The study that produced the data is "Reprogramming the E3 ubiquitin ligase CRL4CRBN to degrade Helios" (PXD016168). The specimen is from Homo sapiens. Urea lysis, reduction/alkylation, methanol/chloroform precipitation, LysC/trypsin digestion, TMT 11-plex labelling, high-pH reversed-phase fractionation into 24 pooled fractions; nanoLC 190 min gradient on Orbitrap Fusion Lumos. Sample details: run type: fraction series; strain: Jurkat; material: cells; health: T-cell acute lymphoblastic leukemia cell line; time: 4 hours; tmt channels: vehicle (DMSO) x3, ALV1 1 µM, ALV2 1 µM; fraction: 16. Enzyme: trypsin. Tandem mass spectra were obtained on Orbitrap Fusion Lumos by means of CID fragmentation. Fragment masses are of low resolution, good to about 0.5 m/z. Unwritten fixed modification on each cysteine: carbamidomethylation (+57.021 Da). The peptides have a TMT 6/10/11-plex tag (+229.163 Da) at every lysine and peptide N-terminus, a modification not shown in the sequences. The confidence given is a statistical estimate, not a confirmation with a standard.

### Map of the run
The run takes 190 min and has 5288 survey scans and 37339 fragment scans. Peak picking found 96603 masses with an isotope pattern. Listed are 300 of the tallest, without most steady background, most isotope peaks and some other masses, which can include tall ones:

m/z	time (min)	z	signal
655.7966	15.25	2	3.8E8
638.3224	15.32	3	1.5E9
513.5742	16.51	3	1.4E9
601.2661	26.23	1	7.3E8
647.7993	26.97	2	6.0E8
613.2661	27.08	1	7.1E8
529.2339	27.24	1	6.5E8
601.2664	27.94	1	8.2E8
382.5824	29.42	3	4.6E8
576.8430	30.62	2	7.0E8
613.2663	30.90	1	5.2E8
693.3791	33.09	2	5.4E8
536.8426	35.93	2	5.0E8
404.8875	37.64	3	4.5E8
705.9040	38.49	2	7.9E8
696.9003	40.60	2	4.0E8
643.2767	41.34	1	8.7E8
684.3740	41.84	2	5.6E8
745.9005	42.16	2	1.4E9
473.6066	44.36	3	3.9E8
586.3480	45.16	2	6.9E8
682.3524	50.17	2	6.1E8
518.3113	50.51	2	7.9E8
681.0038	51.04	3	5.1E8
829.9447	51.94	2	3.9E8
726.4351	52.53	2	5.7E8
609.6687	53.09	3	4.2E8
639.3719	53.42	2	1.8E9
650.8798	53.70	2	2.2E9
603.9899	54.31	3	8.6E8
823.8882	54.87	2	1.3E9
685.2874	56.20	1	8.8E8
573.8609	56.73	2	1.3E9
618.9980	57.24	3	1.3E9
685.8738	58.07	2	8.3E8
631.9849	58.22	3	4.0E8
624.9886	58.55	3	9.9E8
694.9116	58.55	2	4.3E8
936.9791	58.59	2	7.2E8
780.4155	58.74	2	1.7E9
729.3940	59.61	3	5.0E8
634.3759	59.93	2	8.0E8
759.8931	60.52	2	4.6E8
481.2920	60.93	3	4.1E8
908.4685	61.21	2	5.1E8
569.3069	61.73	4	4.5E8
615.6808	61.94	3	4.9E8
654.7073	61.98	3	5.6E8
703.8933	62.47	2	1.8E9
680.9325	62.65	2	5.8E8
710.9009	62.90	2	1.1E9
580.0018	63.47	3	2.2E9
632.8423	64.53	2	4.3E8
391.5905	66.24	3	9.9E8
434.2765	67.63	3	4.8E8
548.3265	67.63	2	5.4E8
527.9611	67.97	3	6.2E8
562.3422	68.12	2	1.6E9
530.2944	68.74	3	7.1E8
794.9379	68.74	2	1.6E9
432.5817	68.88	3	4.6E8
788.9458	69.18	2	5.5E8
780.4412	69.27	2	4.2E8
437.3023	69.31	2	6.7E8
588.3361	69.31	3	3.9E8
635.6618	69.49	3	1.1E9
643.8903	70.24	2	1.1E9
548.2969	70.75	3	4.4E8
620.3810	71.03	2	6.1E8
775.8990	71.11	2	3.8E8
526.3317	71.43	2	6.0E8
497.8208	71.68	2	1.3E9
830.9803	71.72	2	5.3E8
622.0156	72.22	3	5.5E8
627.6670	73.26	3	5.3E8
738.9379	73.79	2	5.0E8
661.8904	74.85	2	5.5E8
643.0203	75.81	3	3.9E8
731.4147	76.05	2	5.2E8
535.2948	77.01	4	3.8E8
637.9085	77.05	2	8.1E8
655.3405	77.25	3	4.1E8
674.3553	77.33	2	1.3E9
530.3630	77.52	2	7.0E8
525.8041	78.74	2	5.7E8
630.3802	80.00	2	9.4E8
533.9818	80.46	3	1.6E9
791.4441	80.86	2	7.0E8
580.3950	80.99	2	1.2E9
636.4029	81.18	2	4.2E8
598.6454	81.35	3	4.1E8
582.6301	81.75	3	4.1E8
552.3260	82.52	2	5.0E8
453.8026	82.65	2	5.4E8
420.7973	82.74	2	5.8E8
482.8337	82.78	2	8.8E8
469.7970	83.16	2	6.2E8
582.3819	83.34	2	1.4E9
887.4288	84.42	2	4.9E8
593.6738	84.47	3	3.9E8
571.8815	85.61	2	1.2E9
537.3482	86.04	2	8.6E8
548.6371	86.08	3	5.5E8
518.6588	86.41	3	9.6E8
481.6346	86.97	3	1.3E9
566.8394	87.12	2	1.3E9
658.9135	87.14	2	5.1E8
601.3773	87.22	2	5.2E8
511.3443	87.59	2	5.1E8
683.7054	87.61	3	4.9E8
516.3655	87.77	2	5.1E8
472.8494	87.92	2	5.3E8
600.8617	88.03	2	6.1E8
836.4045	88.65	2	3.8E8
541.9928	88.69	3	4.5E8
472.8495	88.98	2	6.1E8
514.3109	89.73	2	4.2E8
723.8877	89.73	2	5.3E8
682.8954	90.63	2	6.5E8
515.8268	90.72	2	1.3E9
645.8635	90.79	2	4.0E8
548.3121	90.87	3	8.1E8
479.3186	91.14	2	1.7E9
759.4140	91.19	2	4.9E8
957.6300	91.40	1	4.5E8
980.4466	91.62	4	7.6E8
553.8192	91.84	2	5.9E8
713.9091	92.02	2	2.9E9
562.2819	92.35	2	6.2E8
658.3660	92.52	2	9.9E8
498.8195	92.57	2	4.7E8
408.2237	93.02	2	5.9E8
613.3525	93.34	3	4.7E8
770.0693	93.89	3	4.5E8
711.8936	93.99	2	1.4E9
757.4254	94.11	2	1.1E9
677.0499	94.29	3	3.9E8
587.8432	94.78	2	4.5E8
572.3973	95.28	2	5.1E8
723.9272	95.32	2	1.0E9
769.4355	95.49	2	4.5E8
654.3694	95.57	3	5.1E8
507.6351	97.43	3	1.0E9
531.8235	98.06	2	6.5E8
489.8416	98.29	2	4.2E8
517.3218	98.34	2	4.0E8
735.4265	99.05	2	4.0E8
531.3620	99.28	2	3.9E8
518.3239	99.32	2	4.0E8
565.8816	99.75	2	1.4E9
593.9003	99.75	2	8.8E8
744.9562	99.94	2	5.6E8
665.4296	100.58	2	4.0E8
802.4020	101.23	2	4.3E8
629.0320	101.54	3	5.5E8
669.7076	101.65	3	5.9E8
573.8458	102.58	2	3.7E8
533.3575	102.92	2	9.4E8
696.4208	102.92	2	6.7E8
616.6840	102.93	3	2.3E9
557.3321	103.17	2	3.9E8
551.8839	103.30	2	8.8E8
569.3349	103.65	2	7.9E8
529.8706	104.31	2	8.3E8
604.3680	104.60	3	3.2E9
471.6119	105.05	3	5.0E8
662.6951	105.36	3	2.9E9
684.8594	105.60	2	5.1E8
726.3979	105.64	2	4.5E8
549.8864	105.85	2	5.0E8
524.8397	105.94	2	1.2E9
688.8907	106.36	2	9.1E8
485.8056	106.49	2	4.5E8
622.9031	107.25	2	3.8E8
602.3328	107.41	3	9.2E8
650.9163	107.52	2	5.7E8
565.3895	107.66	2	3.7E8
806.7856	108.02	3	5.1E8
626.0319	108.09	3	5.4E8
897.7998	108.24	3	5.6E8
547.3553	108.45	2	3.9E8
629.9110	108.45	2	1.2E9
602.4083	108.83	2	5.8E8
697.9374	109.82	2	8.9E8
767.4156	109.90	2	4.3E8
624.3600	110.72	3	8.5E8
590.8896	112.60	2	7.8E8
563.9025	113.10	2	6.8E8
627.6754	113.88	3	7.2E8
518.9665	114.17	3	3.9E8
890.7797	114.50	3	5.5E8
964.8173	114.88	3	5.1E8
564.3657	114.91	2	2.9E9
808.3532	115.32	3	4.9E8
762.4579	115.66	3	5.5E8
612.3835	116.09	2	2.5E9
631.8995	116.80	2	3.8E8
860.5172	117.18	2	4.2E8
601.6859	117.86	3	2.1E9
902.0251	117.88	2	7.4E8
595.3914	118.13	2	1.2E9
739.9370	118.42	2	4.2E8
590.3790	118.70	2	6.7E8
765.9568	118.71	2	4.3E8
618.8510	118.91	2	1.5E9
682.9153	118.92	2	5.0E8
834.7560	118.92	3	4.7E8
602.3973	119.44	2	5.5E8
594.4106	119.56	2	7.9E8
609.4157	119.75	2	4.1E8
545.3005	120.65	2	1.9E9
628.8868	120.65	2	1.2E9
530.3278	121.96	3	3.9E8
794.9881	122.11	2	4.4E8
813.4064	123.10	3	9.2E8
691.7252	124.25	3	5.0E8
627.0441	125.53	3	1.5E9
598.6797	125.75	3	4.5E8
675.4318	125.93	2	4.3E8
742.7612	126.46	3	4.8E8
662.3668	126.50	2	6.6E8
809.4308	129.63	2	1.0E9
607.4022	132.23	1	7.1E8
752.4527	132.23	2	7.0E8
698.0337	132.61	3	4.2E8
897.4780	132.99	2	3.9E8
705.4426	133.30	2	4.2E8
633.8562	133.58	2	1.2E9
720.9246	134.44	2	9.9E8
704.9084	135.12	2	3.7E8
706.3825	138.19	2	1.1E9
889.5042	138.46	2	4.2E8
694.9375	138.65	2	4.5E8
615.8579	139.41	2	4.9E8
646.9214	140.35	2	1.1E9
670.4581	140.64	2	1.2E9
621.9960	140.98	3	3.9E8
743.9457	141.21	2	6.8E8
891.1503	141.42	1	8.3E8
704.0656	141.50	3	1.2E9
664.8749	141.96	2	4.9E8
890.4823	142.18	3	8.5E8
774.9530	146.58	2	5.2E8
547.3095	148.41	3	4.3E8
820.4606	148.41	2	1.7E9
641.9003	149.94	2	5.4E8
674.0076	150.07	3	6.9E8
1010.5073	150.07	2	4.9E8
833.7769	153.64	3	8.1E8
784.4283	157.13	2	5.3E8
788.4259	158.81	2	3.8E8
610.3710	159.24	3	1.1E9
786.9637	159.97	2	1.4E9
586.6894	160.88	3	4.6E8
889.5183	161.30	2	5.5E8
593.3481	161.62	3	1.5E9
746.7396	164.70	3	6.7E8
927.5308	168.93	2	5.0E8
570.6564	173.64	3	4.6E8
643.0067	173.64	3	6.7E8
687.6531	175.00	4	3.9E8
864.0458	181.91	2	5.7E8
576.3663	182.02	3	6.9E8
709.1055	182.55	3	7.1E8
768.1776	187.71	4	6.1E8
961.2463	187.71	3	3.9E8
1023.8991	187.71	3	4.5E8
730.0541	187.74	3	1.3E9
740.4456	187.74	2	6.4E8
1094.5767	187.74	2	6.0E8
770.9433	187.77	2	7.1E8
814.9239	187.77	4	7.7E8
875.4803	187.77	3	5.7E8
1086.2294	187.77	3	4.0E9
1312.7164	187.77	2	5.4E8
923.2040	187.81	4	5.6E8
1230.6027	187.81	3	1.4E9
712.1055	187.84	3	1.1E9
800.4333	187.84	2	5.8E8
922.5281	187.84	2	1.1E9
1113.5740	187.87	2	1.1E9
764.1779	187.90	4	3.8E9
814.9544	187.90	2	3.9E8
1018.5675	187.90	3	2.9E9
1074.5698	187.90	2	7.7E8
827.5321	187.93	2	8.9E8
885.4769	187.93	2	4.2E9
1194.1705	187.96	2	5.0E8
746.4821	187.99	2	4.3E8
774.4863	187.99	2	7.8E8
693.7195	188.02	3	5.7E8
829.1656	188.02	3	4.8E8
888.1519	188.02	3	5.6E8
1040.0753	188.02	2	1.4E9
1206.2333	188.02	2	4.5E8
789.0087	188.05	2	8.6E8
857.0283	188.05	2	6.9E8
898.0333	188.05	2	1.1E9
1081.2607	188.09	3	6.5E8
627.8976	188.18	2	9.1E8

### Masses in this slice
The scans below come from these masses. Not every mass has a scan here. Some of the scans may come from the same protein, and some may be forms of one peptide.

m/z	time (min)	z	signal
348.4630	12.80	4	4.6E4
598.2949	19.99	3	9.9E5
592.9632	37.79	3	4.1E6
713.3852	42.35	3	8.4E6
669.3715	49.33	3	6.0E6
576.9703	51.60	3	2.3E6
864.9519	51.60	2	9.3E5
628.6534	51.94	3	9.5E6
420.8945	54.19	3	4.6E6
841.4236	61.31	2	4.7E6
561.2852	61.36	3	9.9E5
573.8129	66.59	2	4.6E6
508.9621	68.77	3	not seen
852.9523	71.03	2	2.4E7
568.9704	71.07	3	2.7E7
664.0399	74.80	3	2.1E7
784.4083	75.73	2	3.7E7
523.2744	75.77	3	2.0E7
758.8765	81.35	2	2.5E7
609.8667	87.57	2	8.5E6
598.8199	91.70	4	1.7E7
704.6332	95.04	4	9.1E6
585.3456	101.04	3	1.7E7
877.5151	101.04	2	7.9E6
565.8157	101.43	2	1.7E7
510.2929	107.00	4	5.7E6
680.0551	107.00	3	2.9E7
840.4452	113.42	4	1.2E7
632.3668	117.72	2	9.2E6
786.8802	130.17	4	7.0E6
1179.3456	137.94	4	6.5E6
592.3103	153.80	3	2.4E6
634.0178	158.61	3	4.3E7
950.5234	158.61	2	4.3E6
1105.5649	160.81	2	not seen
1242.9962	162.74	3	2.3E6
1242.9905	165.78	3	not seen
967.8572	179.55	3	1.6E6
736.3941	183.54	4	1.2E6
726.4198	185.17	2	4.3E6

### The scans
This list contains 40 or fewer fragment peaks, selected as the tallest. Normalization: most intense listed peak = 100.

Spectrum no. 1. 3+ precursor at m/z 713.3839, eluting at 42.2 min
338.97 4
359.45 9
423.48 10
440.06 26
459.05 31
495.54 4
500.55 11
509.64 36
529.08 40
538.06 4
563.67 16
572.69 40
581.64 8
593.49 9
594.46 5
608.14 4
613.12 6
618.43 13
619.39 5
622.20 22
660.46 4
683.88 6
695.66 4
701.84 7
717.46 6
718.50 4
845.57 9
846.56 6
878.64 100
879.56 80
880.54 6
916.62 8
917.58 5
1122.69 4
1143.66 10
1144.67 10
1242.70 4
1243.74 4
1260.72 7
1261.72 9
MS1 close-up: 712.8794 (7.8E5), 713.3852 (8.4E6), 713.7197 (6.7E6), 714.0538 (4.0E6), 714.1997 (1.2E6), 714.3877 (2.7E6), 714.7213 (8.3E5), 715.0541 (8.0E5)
Top hit: TDTAVQATGSVPSTPIAHR (very likely, 90%)
Protein: Nuclear distribution protein nudE homolog 1 (NDE1, Q9NXR1)
Identified fragments: b5 2+ (359.45); b6 2+ (423.48); y8 2+ (440.06); b7 2+ (459.05); b8 2+ (509.64); b9-H2O 2+ (529.08); b9 2+ (538.06); b10-H2O 2+ (572.69); b10 2+ (581.64); y5 (593.49); b4 (618.43); b4 isotope (619.39); b11-H2O 2+ (622.20); b5 (717.46); b6 (845.57); b6 isotope (846.56); y8 or b16 2+ (878.64); b7 (916.62); b7 isotope (917.58); b10-H2O (1143.66); b10-NH3 (1144.67); b11-H2O (1242.70); b11-NH3 (1243.74); b11 (1260.72)

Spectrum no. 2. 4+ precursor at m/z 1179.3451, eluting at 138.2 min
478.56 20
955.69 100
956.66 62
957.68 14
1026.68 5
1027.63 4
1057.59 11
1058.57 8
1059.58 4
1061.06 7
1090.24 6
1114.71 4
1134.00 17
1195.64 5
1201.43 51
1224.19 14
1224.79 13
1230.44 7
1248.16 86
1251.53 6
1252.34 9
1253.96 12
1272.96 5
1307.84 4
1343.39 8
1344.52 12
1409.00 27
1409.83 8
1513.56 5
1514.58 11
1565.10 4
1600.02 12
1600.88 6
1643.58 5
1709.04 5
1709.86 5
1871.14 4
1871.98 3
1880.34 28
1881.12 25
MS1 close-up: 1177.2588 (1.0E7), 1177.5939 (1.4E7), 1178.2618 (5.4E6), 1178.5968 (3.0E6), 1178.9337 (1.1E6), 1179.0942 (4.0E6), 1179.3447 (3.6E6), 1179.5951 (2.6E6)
Top hit: no confident match

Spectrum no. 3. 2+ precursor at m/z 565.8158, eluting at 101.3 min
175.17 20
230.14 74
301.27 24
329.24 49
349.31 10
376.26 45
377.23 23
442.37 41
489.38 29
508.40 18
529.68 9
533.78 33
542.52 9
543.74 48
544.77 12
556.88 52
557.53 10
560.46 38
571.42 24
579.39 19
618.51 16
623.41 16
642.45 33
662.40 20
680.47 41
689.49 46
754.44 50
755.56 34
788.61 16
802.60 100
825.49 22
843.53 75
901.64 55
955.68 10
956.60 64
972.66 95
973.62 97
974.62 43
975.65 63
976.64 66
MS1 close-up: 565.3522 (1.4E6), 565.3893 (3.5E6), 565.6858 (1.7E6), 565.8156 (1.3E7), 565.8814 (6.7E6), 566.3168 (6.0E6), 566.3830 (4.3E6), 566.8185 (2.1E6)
Top hit: FMATYLR (near certain, 99%)
Protein: Protein kinase C eta type (PRKCH, P24723) (or a close relative)
Identified fragments: y1 (175.17); a1 (349.31); b2 (508.40); precursor-H2O 2+ (556.88); b3 (579.39); y5 (623.41); b4-H2O (662.40); b4 (680.47); y6 (754.44); b5-H2O (825.49); b5 (843.53); b6 (956.60)

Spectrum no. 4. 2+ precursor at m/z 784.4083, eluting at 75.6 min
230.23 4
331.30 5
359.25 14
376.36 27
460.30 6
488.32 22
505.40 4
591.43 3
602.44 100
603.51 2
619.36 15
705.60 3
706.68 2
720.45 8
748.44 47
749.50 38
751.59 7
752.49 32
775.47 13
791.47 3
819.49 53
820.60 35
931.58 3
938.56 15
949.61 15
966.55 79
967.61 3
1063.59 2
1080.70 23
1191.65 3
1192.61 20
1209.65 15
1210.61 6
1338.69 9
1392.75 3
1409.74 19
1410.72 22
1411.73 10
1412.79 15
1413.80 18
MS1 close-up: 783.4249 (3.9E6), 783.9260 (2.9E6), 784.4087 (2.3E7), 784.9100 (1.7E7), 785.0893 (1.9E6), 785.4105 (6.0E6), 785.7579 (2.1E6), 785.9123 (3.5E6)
Top hit: EEMEAFPEK (near certain, 99%)
Protein: Proteasome assembly chaperone 4 (PSMG4, Q5JS54)
Identified fragments: a1 (331.30); b1 (359.25); y1 (376.36); a2 (460.30); b2 (488.32); y2 (505.40); a3 (591.43); y3 (602.44); y3 isotope (603.51); b3 (619.36); a4 (720.45); b4 (748.44); y4 (749.50); precursor-H2O 2+ (775.47); a5 (791.47); b5 (819.49); y5 (820.60); y6-H2O (931.58); a6 (938.56); y6 (949.61); b6 (966.55); b6 isotope (967.61); y7 (1080.70); y8-H2O (1191.65); b8 (1192.61); y8 (1209.65); y8 isotope (1210.61)

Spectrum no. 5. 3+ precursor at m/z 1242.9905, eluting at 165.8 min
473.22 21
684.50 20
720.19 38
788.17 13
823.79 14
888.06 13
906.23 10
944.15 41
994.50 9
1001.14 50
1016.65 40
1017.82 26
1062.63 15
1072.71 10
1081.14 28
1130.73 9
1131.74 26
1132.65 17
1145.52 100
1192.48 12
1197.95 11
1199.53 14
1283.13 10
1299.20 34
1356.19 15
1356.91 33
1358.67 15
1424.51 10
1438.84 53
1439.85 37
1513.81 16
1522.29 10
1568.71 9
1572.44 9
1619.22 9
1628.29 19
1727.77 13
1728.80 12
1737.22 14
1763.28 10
Top hit: FEKPENEIEAQLICEPPIN(deam)GSSTPNPK (long shot, 35%) / FEKPEN(deam)EIEAQLICEPPINGSSTPNPK (long shot, 20%)
Protein: Protein NEDD1 (NEDD1, Q8NHV4), if the peptide is right
Identified fragments (top candidate): y4 (684.50); y12 2+ (720.19); b9 2+ (788.17); b10 2+ (823.79); b12 2+ (944.15); y8 (1016.65); y8 isotope (1017.82); b5-NH3 (1072.71); y9 (1131.74); y9 isotope (1132.65); b15 2+ (1145.52); b19 2+ (1356.19); y12 (1438.84); y12 isotope (1439.85); b23 2+ (1522.29); b25 2+ (1628.29); y14 (1727.77); y14 isotope (1728.80)

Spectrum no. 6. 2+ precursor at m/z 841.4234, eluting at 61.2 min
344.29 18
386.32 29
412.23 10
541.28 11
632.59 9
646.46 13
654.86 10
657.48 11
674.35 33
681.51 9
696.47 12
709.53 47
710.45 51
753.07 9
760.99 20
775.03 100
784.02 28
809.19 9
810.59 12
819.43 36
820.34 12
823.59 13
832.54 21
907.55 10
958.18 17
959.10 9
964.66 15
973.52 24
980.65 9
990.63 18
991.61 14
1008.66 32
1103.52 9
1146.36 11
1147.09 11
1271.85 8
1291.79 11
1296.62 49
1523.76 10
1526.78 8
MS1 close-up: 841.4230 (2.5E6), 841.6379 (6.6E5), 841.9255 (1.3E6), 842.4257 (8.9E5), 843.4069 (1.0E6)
Top hit: RPPEPTTPWQED (near certain, 99%)
Protein: NADH dehydrogenase [ubiquinone] 1 beta subcomplex subunit 11, mitochondrial (NDUFB11, Q9NX14)
Identified fragments: b1 (386.32); b9 2+ (646.46); y5 (674.35); a4 (681.51); b4 (709.53); b10 2+ (710.45); b11 2+ (775.03); precursor-H2O 2+ (832.54); b6 (907.55); y8 (973.52); a7 (980.65); b7-H2O (990.63); b7 (1008.66); b9 (1291.79); y11 (1296.62)

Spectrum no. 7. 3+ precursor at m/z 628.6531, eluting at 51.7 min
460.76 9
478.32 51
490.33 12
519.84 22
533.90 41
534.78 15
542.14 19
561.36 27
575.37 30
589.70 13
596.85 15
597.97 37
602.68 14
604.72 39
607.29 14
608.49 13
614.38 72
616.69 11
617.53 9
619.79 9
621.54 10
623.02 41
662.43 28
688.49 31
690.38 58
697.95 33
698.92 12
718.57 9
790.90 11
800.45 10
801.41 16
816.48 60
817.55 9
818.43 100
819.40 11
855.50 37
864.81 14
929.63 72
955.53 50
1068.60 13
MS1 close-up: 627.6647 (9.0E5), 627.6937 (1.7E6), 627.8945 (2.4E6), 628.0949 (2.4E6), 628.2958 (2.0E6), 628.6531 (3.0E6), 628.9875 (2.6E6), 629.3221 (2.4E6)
Top hit: EESIQLHQEAWER (near certain, 99%)
Protein: Regulator of nonsense transcripts 2 (UPF2, Q9HAU5)
Identified fragments: y7 2+ (478.32); y3 (490.33); b7 2+ (533.90); y4 (561.36); b3 (575.37); b8 2+ (597.97); precursor-H2O 3+ (623.02); b9 2+ (662.43); b4 (688.49); y5 (690.38); b10 2+ (697.95); b11 2+ (790.90); y6-H2O (800.45); y6-NH3 (801.41); b5 (816.48); b5 isotope (817.55); y6 (818.43); y6 isotope (819.40); b12 2+ (855.50); b6 (929.63); y7 (955.53); y8 (1068.60)

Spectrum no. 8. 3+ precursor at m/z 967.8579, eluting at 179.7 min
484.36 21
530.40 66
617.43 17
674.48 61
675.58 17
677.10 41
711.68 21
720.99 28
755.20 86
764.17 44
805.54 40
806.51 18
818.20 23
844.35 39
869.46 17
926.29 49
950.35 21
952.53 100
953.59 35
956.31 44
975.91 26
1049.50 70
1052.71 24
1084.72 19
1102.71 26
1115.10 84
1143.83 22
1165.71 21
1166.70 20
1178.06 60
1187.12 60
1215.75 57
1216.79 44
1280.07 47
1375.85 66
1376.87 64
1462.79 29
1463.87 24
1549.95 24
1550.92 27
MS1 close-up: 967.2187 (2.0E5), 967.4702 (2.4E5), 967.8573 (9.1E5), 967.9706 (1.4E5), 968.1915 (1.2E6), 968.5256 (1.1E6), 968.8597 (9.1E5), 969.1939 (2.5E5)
Top hit: NPVTSSTSVLHSSPLNVFMGSPGK (near certain, 99%)
Protein: Protein NEDD1 (NEDD1, Q8NHV4)
Identified fragments: y3 (530.40); y4 (617.43); y5 (674.48); y5 isotope (675.58); b11 2+ (677.10); b12-H2O 2+ (711.68); b13 2+ (764.17); y6 (805.54); y6 isotope (806.51); y14 2+ (844.35); b15 2+ (869.46); b16 2+ (926.29); y16 2+ (950.35); y7 (952.53); y7 isotope (953.59); b17 2+ (975.91); b18 2+ (1049.50); b9-H2O (1084.72); b9 (1102.71); y9 (1165.71); b10 (1215.75); b10 isotope (1216.79); y23 2+ (1280.07); y11 (1375.85); y11 isotope (1376.87); y12 (1462.79); y12 isotope (1463.87); y13 (1549.95); y13 isotope (1550.92)

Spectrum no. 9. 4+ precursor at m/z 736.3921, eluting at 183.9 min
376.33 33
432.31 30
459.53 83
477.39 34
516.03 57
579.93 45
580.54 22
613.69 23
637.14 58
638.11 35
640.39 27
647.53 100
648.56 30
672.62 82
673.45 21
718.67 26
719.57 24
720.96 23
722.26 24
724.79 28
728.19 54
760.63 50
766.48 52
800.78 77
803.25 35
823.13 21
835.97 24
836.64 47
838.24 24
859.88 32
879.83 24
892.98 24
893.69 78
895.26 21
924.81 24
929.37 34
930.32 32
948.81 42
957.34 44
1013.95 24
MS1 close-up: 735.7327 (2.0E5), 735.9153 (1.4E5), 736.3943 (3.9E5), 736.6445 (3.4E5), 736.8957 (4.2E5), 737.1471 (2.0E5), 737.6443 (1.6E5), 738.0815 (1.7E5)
Top hit: no reliable match

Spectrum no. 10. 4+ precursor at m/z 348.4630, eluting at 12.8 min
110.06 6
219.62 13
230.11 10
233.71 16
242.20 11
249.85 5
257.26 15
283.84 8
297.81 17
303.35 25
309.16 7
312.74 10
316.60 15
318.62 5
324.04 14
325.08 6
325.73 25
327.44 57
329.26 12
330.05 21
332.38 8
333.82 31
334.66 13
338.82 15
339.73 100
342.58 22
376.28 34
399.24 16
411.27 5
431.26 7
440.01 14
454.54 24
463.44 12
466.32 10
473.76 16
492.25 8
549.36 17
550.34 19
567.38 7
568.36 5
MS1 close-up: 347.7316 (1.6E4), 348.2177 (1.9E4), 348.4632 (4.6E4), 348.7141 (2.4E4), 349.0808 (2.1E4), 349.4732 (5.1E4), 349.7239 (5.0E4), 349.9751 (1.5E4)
Top hit: VHQINGHK (near certain, 99%)
Protein: Protein kinase C eta type (PRKCH, P24723)
Identified fragments: imm(H) (110.06); b2 2+ (233.71); y2 2+ (257.26); b3 2+ (297.81); b1 (329.26); y4 2+ (342.58); y1 (376.28); y5 2+ (399.24); b5 2+ (411.27); b6 2+ (440.01); y6 2+ (463.44); b2 (466.32)

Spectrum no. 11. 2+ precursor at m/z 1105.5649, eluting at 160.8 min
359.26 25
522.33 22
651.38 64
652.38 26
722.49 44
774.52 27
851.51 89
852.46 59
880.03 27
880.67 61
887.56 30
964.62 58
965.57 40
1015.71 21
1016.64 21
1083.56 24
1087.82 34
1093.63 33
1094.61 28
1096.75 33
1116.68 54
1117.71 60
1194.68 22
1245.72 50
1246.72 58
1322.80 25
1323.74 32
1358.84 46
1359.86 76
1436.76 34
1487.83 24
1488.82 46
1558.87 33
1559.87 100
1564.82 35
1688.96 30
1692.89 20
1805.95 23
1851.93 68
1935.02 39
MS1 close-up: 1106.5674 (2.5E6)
Top hit: EYEAELETQ(deam)LQQIETR (very likely, 90%)
Protein: Nuclear distribution protein nudE homolog 1 (NDE1, Q9NXR1)
Identified fragments: b1 (359.26); b2 (522.33); b3 (651.38); b3 isotope (652.38); b4 (722.49); y6 (774.52); b5 (851.51); b5 isotope (852.46); y7 (887.56); b6 (964.62); b6 isotope (965.57); y8 (1016.64); b7 (1093.63); b7 isotope (1094.61); precursor-H2O 2+ (1096.75); y9 (1117.71); b8 (1194.68); y10 (1246.72); b9 (1323.74); y11 (1359.86); b10 (1436.76); y12 (1488.82); y13 (1559.87); b11 (1564.82); y14 (1688.96); b12 (1692.89); b13 (1805.95); y15 (1851.93); b14 (1935.02)

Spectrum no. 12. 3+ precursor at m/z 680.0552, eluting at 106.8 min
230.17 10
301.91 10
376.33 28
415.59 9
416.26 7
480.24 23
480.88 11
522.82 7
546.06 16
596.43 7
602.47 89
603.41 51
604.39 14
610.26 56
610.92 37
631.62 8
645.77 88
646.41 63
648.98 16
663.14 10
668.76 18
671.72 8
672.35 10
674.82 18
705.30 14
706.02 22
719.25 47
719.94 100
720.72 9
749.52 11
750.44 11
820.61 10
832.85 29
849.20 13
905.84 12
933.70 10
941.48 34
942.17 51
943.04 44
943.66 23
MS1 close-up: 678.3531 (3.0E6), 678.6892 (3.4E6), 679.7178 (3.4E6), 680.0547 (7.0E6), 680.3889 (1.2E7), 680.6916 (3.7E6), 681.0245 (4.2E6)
Against scan 4, the neutral mass is about 470.34 Da heavier. The peaks in common include scan 4's y1, y3, y4 and y5.
Top hit: IKEEMEAFPEK (near certain, 98%)
Protein: Proteasome assembly chaperone 4 (PSMG4, Q5JS54)
Identified fragments: y3 2+ (301.91); y1 (376.33); b3 2+ (415.59); b4 2+ (480.24); y8-H2O 2+ (596.43); y3 (602.47); b6 2+ (610.26); b7 2+ (645.77); b8 2+ (719.25); y4 (749.52); y5 (820.61)

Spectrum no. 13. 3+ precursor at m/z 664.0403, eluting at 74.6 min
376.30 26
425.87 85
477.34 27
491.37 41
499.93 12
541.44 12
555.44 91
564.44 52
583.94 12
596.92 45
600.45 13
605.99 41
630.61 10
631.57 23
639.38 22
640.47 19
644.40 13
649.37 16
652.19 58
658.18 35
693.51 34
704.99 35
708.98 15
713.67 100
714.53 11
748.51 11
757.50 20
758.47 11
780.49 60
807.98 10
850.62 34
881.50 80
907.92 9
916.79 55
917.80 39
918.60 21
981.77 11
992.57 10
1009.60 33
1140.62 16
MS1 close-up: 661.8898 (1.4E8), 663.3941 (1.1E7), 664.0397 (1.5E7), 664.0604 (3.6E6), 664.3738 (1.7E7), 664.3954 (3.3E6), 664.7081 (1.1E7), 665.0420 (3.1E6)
Top hit: IISGIHMQTSESTK (near certain, 99%)
Protein: Platelet endothelial cell adhesion molecule (PECAM1, P16284)
Identified fragments: y1 (376.30); b6 2+ (425.87); y2 (477.34); b7 2+ (491.37); b8 2+ (555.44); y3 (564.44); b9-H2O 2+ (596.92); b4 (600.45); b9 2+ (605.99); y9-H2O 2+ (630.61); y9 2+ (639.38); b10 2+ (649.37); precursor-H2O 3+ (658.18); y4 (693.51); b11-H2O 2+ (704.99); b5 or b11 2+ (713.67); b12-H2O 2+ (748.51); b12 2+ (757.50); y5 (780.49); b13 2+ (807.98); b6 (850.62); y6 (881.50); b7 (981.77); y7-NH3 (992.57); y7 (1009.60); y8 (1140.62)

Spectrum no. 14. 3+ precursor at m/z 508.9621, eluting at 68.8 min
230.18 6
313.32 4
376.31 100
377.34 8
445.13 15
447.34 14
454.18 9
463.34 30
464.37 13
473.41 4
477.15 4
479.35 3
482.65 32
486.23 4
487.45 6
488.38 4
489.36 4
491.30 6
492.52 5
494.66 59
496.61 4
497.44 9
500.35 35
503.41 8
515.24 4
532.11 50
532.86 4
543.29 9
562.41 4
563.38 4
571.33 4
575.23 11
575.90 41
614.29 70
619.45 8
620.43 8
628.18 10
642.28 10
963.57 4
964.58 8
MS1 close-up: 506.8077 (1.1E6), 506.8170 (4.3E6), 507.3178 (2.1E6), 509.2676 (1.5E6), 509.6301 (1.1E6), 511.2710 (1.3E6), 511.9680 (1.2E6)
Top hit: EM(ox)ISSLGVSK (very likely, 90%)
Protein: DNA repair protein RAD50 (RAD50, Q92878)
Identified fragments: y1 (376.31); y1 isotope (377.34); y7 2+ or b6 2+ (454.18); y2 (463.34); b7-H2O 2+ (473.41); b7 2+ (482.65); precursor-H2O 3+ (503.41); b8 2+ (532.11); y3 (562.41); y4 or b3 (619.45); b7 (963.57)

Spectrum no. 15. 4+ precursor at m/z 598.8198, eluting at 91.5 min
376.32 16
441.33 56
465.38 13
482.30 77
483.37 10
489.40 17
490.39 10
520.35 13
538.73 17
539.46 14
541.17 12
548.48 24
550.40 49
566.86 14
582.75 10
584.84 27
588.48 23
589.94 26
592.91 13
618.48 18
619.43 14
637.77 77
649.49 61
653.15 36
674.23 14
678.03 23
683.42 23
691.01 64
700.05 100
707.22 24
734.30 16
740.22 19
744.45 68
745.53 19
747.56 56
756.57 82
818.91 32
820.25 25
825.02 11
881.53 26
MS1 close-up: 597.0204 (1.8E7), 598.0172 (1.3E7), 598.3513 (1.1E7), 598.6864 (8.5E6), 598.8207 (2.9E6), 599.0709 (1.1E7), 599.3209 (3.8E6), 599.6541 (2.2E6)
Top hit: RPENSLLEETLHFDHAVR (near certain, 99%)
Protein: U3 small nucleolar ribonucleoprotein protein MPP10 (MPHOSPH10, O00566)
Identified fragments: y7 2+ (441.33); b2-H2O or y4-NH3 (465.38); y4 (482.30); b7 2+ (520.35); y9 2+ (548.48); b8 2+ (584.84); y16 3+ or b14 3+ (637.77); b9 2+ (649.49); b10 2+ (700.05); y12 2+ or b17-H2O 3+ (734.30); y6 (744.45); y6 isotope (745.53); b11 2+ (756.57); b12 2+ or y14-H2O 2+ (825.02); y7 (881.53)

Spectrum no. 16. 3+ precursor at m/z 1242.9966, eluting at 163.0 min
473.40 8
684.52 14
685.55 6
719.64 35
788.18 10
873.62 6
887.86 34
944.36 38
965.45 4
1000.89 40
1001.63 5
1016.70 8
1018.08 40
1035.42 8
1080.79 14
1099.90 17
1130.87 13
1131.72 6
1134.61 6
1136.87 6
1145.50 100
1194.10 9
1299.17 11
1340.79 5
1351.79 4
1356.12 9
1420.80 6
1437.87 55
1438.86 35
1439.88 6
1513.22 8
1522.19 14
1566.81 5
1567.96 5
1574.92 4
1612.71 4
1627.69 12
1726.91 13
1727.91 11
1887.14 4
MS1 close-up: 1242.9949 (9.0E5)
Top hit: FEKPEN(deam)EIEAQLICEPPINGSSTPNPK (toss-up, 40%) / FEKPENEIEAQLICEPPINGSSTPNPK via the M+1 peak (long shot, 25%) / FEKPENEIEAQ(deam)LICEPPINGSSTPNPK (long shot, 20%)
Protein: Protein NEDD1 (NEDD1, Q8NHV4)
Identified fragments (top candidate): y2 (473.40); y4 (684.52); y4 isotope (685.55); y12 2+ (719.64); b11 2+ (887.86); b12 2+ (944.36); b13 2+ (1000.89); y8 (1016.70); b15-H2O 2+ (1136.87); b15 2+ (1145.50); b16 2+ (1194.10); b18 2+ (1299.17); y11 (1340.79); b19 2+ (1356.12); y12-NH3 (1420.80); y12 (1437.87); y12 isotope (1438.86); b23-H2O 2+ (1513.22); b23 2+ (1522.19); y13 (1566.81); y13 isotope (1567.96); b25 2+ (1627.69); y14 (1726.91); y14 isotope (1727.91)

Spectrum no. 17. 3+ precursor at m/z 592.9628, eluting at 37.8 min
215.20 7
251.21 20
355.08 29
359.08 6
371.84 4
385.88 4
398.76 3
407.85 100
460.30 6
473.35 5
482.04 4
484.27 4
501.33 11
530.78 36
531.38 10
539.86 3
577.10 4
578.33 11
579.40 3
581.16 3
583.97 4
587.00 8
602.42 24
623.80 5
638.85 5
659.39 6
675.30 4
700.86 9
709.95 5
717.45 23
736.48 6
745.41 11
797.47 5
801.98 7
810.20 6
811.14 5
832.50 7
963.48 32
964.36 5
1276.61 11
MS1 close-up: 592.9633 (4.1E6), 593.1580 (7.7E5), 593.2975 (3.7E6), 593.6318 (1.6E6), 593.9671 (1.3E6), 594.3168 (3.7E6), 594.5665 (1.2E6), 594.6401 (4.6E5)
Top hit: RDPTDMDDAATALR (near certain, 99%)
Protein: Peroxisomal coenzyme A diphosphatase NUDT7 (NUDT7, P0C024)
Identified fragments: b2 2+ (251.21); b5 2+ (407.85); y4 (460.30); b2-NH3 (484.27); b2 (501.33); b7 2+ (530.78); y5 (531.38); y10 2+ (539.86); precursor-H2O 3+ (587.00); y6 (602.42); b9 2+ (623.80); y12 2+ (638.85); b10 2+ (659.39); b11-H2O 2+ (700.86); b11 2+ (709.95); y7 (717.45); b12-H2O 2+ (736.48); b12 2+ (745.41); b5-NH3 (797.47); b13 2+ (801.98); y8 (832.50); y9 (963.48); y9 isotope (964.36); y12 (1276.61)

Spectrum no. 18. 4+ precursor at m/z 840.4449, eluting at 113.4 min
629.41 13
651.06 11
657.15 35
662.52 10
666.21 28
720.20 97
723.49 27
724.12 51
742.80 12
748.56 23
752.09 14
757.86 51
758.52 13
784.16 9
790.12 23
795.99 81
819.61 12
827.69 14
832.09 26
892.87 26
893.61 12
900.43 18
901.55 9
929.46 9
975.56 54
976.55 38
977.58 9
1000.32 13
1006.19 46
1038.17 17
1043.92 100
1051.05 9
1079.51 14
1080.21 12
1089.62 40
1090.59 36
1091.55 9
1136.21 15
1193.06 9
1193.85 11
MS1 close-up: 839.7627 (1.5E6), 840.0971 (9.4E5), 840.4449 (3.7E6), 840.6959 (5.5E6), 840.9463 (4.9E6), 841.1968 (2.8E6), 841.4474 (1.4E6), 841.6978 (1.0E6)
Top hit: HRPGAQEVLIDPGALTTNGINPDTSTEIGR (very likely, 90%)
Protein: Trafficking protein particle complex subunit 9 (TRAPPC9, Q96Q05)
Identified fragments: b16 3+ (629.41); y6 (662.52); b10 2+ (666.21); b19 3+ (720.20); b11 2+ (723.49); b5 (748.56); b20 3+ (757.86); b15 2+ (892.87); y9 (975.56); y9 isotope (976.55); b18 2+ (1051.05); b19 2+ (1079.51); y10 (1089.62); b21 2+ (1193.06)

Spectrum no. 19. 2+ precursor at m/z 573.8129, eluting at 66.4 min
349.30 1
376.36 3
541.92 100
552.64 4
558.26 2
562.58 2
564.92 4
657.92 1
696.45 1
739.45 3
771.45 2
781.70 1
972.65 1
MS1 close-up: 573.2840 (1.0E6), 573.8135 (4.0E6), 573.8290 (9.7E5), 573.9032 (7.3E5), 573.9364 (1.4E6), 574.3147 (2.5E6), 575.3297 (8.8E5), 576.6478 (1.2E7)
Top hit: FM(ox)ATYLR (very likely, 90%)
Protein: Protein kinase C eta type (PRKCH, P24723) (or a close relative)
Identified fragments: a1 (349.30); y4 (552.64); precursor-H2O 2+ (564.92); b4 (696.45); b6 (972.65)

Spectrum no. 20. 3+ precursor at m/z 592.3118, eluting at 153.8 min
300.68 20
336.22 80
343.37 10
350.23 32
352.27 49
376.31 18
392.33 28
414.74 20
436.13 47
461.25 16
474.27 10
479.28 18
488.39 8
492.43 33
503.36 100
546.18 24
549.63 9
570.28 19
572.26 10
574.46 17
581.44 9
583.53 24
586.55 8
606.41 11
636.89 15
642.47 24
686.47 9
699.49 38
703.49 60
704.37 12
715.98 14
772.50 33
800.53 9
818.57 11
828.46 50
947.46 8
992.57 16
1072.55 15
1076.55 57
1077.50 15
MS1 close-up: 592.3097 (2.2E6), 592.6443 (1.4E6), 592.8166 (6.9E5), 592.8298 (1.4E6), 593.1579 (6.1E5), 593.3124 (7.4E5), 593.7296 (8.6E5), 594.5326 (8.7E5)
Top hit: ICPVEFN(-nh3)PNFVAR (likely, 75%)
Protein: Multifunctional methyltransferase subunit TRM112-like protein (TRMT112, Q9UI30), if the peptide is right
Identified fragments: b1 (343.37); b4 2+ (350.23); y6 2+ (352.27); y8 2+ or y4-H2O (474.27); b6-H2O 2+ (479.28); b6 2+ (488.39); y4 (492.43); b2 (503.36); precursor-H2O 3+ (586.55); y5 (606.41); y11 2+ (636.89); b9 2+ (642.47); y6-NH3 (686.47); b4 (699.49); y6 (703.49); y6 isotope (704.37); b10 2+ (715.98); y7 or a5 (800.53); b5 (828.46); y8 (947.46); b7 (1072.55); y9 (1076.55); y9 isotope (1077.50)

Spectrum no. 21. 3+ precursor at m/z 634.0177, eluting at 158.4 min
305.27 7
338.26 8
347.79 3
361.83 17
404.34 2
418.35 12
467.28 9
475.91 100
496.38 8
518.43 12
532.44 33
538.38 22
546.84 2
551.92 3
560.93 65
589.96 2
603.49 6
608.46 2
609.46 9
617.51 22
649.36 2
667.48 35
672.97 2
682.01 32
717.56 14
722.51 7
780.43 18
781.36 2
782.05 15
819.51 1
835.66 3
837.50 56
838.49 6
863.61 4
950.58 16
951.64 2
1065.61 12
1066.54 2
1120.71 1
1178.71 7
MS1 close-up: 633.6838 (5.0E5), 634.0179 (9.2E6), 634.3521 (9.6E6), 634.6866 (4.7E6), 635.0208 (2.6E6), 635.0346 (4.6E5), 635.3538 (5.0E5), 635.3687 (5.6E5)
Top hit: EHLLLDLGLEAEYR (near certain, 99%)
Protein: Isoform 3 of Xaa-Pro aminopeptidase 1 (XPNPEP1, Q9NQW7-3) (or a close relative)
Identified fragments: b3 2+ (305.27); y2 (338.26); b4 2+ (361.83); b5 2+ (418.35); y3 (467.28); y8 2+ or b6 2+ (475.91); b2 (496.38); b7 2+ (532.44); y4 (538.38); b8-H2O 2+ (551.92); b8 2+ (560.93); y10 2+ (589.96); b9-H2O 2+ (608.46); b3 (609.46); b9 2+ (617.51); y5 (667.48); b10 2+ (682.01); b11 2+ (717.56); b4 (722.51); y6 (780.43); y6 isotope (781.36); b12 2+ (782.05); b5 (835.66); y7 (837.50); y7 isotope (838.49); b13 2+ (863.61); y8 or b6 (950.58); y9 (1065.61); y9 isotope (1066.54); b8 (1120.71); y10 (1178.71)

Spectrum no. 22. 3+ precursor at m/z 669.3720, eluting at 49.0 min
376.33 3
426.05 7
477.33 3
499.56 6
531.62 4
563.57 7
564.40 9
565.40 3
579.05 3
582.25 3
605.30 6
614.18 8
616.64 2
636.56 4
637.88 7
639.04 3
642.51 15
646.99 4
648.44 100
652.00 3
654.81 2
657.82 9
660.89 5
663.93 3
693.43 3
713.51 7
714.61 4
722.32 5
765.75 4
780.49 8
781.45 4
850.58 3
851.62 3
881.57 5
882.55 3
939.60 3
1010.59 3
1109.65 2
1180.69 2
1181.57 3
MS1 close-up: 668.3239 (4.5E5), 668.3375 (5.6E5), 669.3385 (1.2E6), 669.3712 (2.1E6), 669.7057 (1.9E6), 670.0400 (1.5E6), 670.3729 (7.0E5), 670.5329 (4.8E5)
Relative to scan 13, the neutral mass is about 16.00 Da heavier. Recurring here: that scan's b6, y1, y2, y3, y4, y5 and y6. Shifted by that mass, divided by the ion's charge: scan 13's b7 2+ to 499.56, b8 2+ to 563.57, b10 2+ to 657.82.
Top hit: IISGIHM(ox)QTSESTK (near certain, 99%)
Protein: Platelet endothelial cell adhesion molecule (PECAM1, P16284)
Identified fragments: y1 (376.33); y2 (477.33); b7 2+ (499.56); b8 2+ (563.57); y3 (564.40); y3 isotope (565.40); y8 2+ (579.05); b10-H2O 2+ (648.44); b10 2+ (657.82); y4 (693.43); b5 (713.51); b5 isotope (714.61); y5 (780.49); y5 isotope (781.45); b6 (850.58); y6 (881.57); y6 isotope (882.55)

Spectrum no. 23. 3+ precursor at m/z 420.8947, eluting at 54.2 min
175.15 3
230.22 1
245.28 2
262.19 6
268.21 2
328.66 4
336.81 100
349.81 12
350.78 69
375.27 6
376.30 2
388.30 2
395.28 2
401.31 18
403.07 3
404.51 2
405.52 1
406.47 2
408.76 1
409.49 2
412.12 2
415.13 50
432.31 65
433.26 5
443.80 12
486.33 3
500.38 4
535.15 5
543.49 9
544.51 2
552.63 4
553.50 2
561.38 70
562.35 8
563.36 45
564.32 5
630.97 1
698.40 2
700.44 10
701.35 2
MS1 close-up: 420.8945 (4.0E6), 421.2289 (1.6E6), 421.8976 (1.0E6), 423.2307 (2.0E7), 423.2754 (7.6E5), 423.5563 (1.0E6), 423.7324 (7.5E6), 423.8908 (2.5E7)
Top hit: WFHEGLSR (near certain, 99%)
Protein: GRB2-related adapter protein 2 (GRAP2, O75791)
Identified fragments: y1 (175.15); y2 (262.19); y6 2+ (349.81); b3 2+ (350.78); y3 (375.27); y3 isotope (376.30); y4 (432.31); y4 isotope (433.26); b5 2+ (443.80); b6 2+ (500.38); y5 (561.38); y5 isotope (562.35); b2 (563.36); b2 isotope (564.32); y6 (698.40); b3 (700.44); b3 isotope (701.35)

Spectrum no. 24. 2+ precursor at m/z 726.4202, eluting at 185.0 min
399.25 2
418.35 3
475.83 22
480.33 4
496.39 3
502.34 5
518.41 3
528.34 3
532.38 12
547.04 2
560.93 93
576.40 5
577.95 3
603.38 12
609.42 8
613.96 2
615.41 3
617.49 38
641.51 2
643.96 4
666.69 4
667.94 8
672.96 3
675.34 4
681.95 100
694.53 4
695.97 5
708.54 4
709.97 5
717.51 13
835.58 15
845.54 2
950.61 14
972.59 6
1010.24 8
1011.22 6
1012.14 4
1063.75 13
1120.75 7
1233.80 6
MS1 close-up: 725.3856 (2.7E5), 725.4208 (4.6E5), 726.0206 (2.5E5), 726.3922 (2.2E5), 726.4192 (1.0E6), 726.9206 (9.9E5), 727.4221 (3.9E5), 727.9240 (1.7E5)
Against scan 21, the neutral mass is about 448.21 Da lighter. Recurring here: scan 21's b2, b3, b5, b7 2+, b8, b8 2+ and b10 2+. Moved by the same mass: that scan's y9 to 617.49 (y6 here).
Top hit: EHLLLDLGLEA (near certain, 99%)
Protein: Isoform 3 of Xaa-Pro aminopeptidase 1 (XPNPEP1, Q9NQW7-3) (or a close relative)
Identified fragments: b6 2+ (475.83); b2 (496.39); y5 (502.34); b7 2+ (532.38); b8 2+ (560.93); b3 (609.42); y6 (617.49); b10 2+ (681.95); a4 (694.53); precursor-H2O 2+ (717.51); b5 (835.58); b6 (950.61); b7 (1063.75); b8 (1120.75); b9 (1233.80)

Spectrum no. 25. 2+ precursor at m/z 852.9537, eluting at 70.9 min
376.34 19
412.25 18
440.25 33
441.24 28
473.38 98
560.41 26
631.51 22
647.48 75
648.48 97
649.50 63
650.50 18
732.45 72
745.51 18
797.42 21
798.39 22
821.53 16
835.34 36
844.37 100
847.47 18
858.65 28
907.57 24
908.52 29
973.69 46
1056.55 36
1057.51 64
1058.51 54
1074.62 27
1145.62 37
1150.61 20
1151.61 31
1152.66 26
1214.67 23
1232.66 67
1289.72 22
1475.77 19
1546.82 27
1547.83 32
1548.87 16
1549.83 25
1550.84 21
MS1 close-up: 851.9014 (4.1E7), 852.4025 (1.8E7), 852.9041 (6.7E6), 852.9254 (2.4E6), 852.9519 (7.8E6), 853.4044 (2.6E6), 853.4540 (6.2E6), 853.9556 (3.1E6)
Top hit: WNSDDLNASPK (near certain, 99%)
Protein: TELO2-interacting protein 1 homolog (TTI1, O43156)
Identified fragments: y1 (376.34); y2 (473.38); y3 (560.41); y4 (631.51); b4 (732.45); y5 (745.51); precursor-H2O 2+ (844.37); b5 (847.47); y6 (858.65); y7 (973.69); b7-H2O (1056.55); b7-NH3 (1057.51); b7-NH3 isotope (1058.51); b7 (1074.62); b8 (1145.62); b9-H2O (1214.67); b9 (1232.66); y10 (1289.72)

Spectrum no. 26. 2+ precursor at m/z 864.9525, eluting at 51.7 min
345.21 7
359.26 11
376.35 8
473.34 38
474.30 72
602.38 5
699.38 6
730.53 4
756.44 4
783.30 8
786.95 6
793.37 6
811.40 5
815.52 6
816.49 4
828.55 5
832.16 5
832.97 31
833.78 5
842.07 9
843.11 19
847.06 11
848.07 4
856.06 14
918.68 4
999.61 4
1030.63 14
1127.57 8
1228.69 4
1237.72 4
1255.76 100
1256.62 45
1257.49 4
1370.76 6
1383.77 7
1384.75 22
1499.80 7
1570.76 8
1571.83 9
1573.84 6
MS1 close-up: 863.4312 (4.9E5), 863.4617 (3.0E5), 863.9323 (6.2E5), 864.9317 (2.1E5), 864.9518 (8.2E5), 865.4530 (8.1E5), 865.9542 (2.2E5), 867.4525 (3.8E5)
Top hit: EDPGAGGWQEPK (near certain, 99%)
Protein: Trinucleotide repeat-containing gene 18 protein (TNRC18, O15417)
Identified fragments: b1 (359.26); y1 (376.35); y2 (473.34); b2 (474.30); y3 (602.38); b5 (699.38); y4 (730.53); b6 (756.44); precursor-H2O 2+ (856.06); b8 (999.61); y7 (1030.63); b9 (1127.57); a10 (1228.69); y10-H2O (1237.72); y10 (1255.76); y11 (1370.76)

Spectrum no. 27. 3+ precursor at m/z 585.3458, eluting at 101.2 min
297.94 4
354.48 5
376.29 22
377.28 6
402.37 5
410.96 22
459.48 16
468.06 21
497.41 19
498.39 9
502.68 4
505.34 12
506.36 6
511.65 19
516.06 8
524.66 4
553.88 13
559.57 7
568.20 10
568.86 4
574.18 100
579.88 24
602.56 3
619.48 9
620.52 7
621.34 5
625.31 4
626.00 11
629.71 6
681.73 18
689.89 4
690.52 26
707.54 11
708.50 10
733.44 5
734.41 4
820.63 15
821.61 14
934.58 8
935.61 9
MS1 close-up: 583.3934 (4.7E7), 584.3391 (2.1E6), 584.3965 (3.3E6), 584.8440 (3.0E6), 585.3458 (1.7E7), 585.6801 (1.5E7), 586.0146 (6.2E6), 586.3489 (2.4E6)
Top hit: PAVPLLNSNNEK (near certain, 99%)
Protein: Platelet endothelial cell adhesion molecule (PECAM1, P16284)
Identified fragments: y1 (376.29); y1 isotope (377.28); b6 2+ or y5 2+ (410.96); b7 2+ or y6 2+ (468.06); b3 (497.41); y2 (505.34); b8 2+ (511.65); b9-H2O 2+ (559.57); y3 (619.48); y9 2+ (629.71); b11 2+ (689.89); b5 (707.54); y4 (733.44); b6 (820.63); y6 (934.58)

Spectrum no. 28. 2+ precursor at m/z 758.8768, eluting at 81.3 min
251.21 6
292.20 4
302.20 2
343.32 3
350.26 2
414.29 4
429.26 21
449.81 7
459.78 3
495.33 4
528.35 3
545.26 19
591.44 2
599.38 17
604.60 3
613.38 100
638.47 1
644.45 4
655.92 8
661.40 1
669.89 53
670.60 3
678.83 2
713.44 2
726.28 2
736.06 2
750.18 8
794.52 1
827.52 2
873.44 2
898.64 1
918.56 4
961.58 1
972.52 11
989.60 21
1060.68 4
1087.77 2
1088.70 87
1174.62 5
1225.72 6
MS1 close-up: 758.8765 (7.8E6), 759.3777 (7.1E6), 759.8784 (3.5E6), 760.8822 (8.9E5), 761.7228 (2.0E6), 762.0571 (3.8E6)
Top hit: ISDVNCAVHLC (near certain, 99%)
Protein: Regulator of nonsense transcripts 2 (UPF2, Q9HAU5)
Identified fragments: y2 (292.20); b1 (343.32); y3 (429.26); y4 (528.35); b3 (545.26); y5 (599.38); b9 2+ (613.38); b4 (644.45); b10 2+ (669.89); precursor-H2O 2+ (750.18); b6 (918.56); y8 (972.52); b7 (989.60); a8 (1060.68); b8 (1088.70); y10 (1174.62); b9 (1225.72)

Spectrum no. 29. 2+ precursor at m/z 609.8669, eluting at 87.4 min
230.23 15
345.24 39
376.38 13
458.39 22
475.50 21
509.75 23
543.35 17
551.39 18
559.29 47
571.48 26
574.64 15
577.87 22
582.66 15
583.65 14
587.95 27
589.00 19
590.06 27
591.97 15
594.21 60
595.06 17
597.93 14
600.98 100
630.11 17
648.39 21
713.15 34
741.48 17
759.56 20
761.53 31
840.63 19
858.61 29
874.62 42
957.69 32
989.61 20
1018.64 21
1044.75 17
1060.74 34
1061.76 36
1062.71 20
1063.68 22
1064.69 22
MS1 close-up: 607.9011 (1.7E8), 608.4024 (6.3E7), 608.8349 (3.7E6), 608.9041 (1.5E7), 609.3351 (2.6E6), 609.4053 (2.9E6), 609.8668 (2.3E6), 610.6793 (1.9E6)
Top hit: DILTSVVSR (near certain, 99%)
Protein: Transcriptional adapter 1 (TADA1, Q96BN2)
Identified fragments: b1 (345.24); b2 (458.39); a3 (543.35); b3 (571.48); precursor-H2O 2+ (600.98); y6 (648.39); b5-H2O (741.48); b5 (759.56); y7 (761.53); b6-H2O (840.63); b6 (858.61); y8 (874.62); b7 (957.69); b8 (1044.75)

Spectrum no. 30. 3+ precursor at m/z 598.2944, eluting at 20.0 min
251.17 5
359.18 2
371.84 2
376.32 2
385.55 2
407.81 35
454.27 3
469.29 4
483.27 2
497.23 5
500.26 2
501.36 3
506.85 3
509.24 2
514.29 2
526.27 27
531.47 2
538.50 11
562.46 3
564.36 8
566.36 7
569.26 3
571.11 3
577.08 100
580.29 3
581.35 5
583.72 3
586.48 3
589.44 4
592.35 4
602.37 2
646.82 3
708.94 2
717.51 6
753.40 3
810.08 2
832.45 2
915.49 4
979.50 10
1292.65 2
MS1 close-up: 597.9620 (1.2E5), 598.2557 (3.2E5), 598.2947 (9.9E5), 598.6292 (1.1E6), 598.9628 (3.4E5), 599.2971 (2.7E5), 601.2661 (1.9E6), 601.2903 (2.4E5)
Compared with scan 17, this peptide measures about 15.99 Da heavier. The peaks in common include scan 17's b2, b2 2+, b5 2+, y5, y6, y7 and y8. Moved by the same mass, divided by the ion's charge: scan 17's b12 2+ to 753.40, y9 to 979.50, y12 to 1292.65, y12 2+ to 646.82.
Top hit: RDPTDM(ox)DDAATALR (near certain, 99%)
Protein: Peroxisomal coenzyme A diphosphatase NUDT7 (NUDT7, P0C024)
Identified fragments: b2 2+ (251.17); b5 2+ (407.81); b2 (501.36); y5-NH3 (514.29); y5 (531.47); b7 2+ or y10-H2O 2+ (538.50); b3-H2O (580.29); b3-NH3 (581.35); y11-H2O 2+ (589.44); precursor-H2O 3+ (592.35); y6 (602.37); y12 2+ (646.82); y7 (717.51); b12 2+ (753.40); y8 (832.45); y9 (979.50); y12 (1292.65)

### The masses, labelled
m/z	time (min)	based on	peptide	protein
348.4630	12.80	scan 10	VHQINGHK	PRKCH
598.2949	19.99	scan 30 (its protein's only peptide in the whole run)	RDPTDM(ox)DDAATALR	NUDT7 (rests on one peptide)
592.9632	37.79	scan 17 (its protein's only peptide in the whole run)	RDPTDMDDAATALR	NUDT7 (rests on one peptide)
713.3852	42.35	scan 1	TDTAVQATGSVPSTPIAHR	NDE1
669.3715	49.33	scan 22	IISGIHM(ox)QTSESTK	PECAM1
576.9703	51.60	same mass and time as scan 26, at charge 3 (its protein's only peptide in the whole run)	EDPGAGGWQEPK	TNRC18 (rests on one peptide)
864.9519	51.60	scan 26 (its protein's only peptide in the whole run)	EDPGAGGWQEPK	TNRC18 (rests on one peptide)
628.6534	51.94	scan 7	EESIQLHQEAWER	UPF2
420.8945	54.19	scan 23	WFHEGLSR	GRAP2
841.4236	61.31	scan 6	RPPEPTTPWQED	NDUFB11
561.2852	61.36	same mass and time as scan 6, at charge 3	RPPEPTTPWQED	NDUFB11
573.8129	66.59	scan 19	FM(ox)ATYLR	PRKCH (or a close relative)
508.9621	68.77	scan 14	EM(ox)ISSLGVSK	RAD50
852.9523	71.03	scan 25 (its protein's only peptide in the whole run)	WNSDDLNASPK	TTI1 (rests on one peptide)
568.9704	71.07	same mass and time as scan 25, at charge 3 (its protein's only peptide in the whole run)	WNSDDLNASPK	TTI1 (rests on one peptide)
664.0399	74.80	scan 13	IISGIHMQTSESTK	PECAM1
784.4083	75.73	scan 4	EEMEAFPEK	PSMG4
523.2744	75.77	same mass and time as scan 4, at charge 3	EEMEAFPEK	PSMG4
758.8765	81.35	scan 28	ISDVNCAVHLC	UPF2
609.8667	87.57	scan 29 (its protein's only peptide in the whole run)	DILTSVVSR	TADA1 (rests on one peptide)
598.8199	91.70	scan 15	RPENSLLEETLHFDHAVR	MPHOSPH10
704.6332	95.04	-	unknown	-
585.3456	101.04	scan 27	PAVPLLNSNNEK	PECAM1
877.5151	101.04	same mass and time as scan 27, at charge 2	PAVPLLNSNNEK	PECAM1
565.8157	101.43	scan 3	FMATYLR	PRKCH (or a close relative)
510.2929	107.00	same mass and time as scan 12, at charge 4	IKEEMEAFPEK	PSMG4
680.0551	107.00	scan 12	IKEEMEAFPEK	PSMG4
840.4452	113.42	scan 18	HRPGAQEVLIDPGALTTNGINPDTSTEIGR	TRAPPC9
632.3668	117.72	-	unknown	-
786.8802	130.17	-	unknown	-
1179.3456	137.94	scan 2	unknown	-
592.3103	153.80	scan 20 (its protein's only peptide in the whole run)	ICPVEFN(-nh3)PNFVAR (uncertain)	TRMT112, if the peptide is right (rests on one peptide)
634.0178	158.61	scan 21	EHLLLDLGLEAEYR	XPNPEP1 (or a close relative)
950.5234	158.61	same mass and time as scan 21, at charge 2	EHLLLDLGLEAEYR	XPNPEP1 (or a close relative)
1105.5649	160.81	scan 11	EYEAELETQ(deam)LQQIETR	NDE1
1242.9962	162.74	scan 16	FEKPEN(deam)EIEAQLICEPPINGSSTPNPK (uncertain)	NEDD1
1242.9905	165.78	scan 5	FEKPENEIEAQLICEPPIN(deam)GSSTPNPK (only a guess)	NEDD1, if the peptide is right
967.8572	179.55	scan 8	NPVTSSTSVLHSSPLNVFMGSPGK	NEDD1
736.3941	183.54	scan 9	unknown	-
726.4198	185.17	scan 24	EHLLLDLGLEA	XPNPEP1 (or a close relative)

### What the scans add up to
- Scans 1 and 11: 2 peptides of Nuclear distribution protein nudE homolog 1 (NDE1, Q9NXR1). These scans cover residues 45-60 and 202-220 of its 335 residues.
- Scans 3, 10 and 19: 2 peptides of Protein kinase C eta type (PRKCH, P24723). These scans cover residues 166-180 of its 683 residues. 1 of the peptides could also come from a close relative.
- Scans 4 and 12: 2 peptides of Proteasome assembly chaperone 4 (PSMG4, Q5JS54). These scans cover residues 112-122 of its 123 residues.
- Scans 7 and 28: 2 peptides of Regulator of nonsense transcripts 2 (UPF2, Q9HAU5). These scans cover residues 125-137 and 216-226 of its 1272 residues.
- Scans 8 and 16: 2 peptides of Protein NEDD1 (NEDD1, Q8NHV4). These scans cover residues 448-471 and 528-554 of its 660 residues. Scan 5 may belong here too.
- Scans 13, 22 and 27: 2 peptides of Platelet endothelial cell adhesion molecule (PECAM1, P16284). These scans cover residues 210-223 and 640-651 of its 738 residues.
- Scans 21 and 24: 2 peptides of Isoform 3 of Xaa-Pro aminopeptidase 1 (XPNPEP1, Q9NQW7-3). These scans cover residues 292-305 of its 666 residues. Each could also come from a close relative.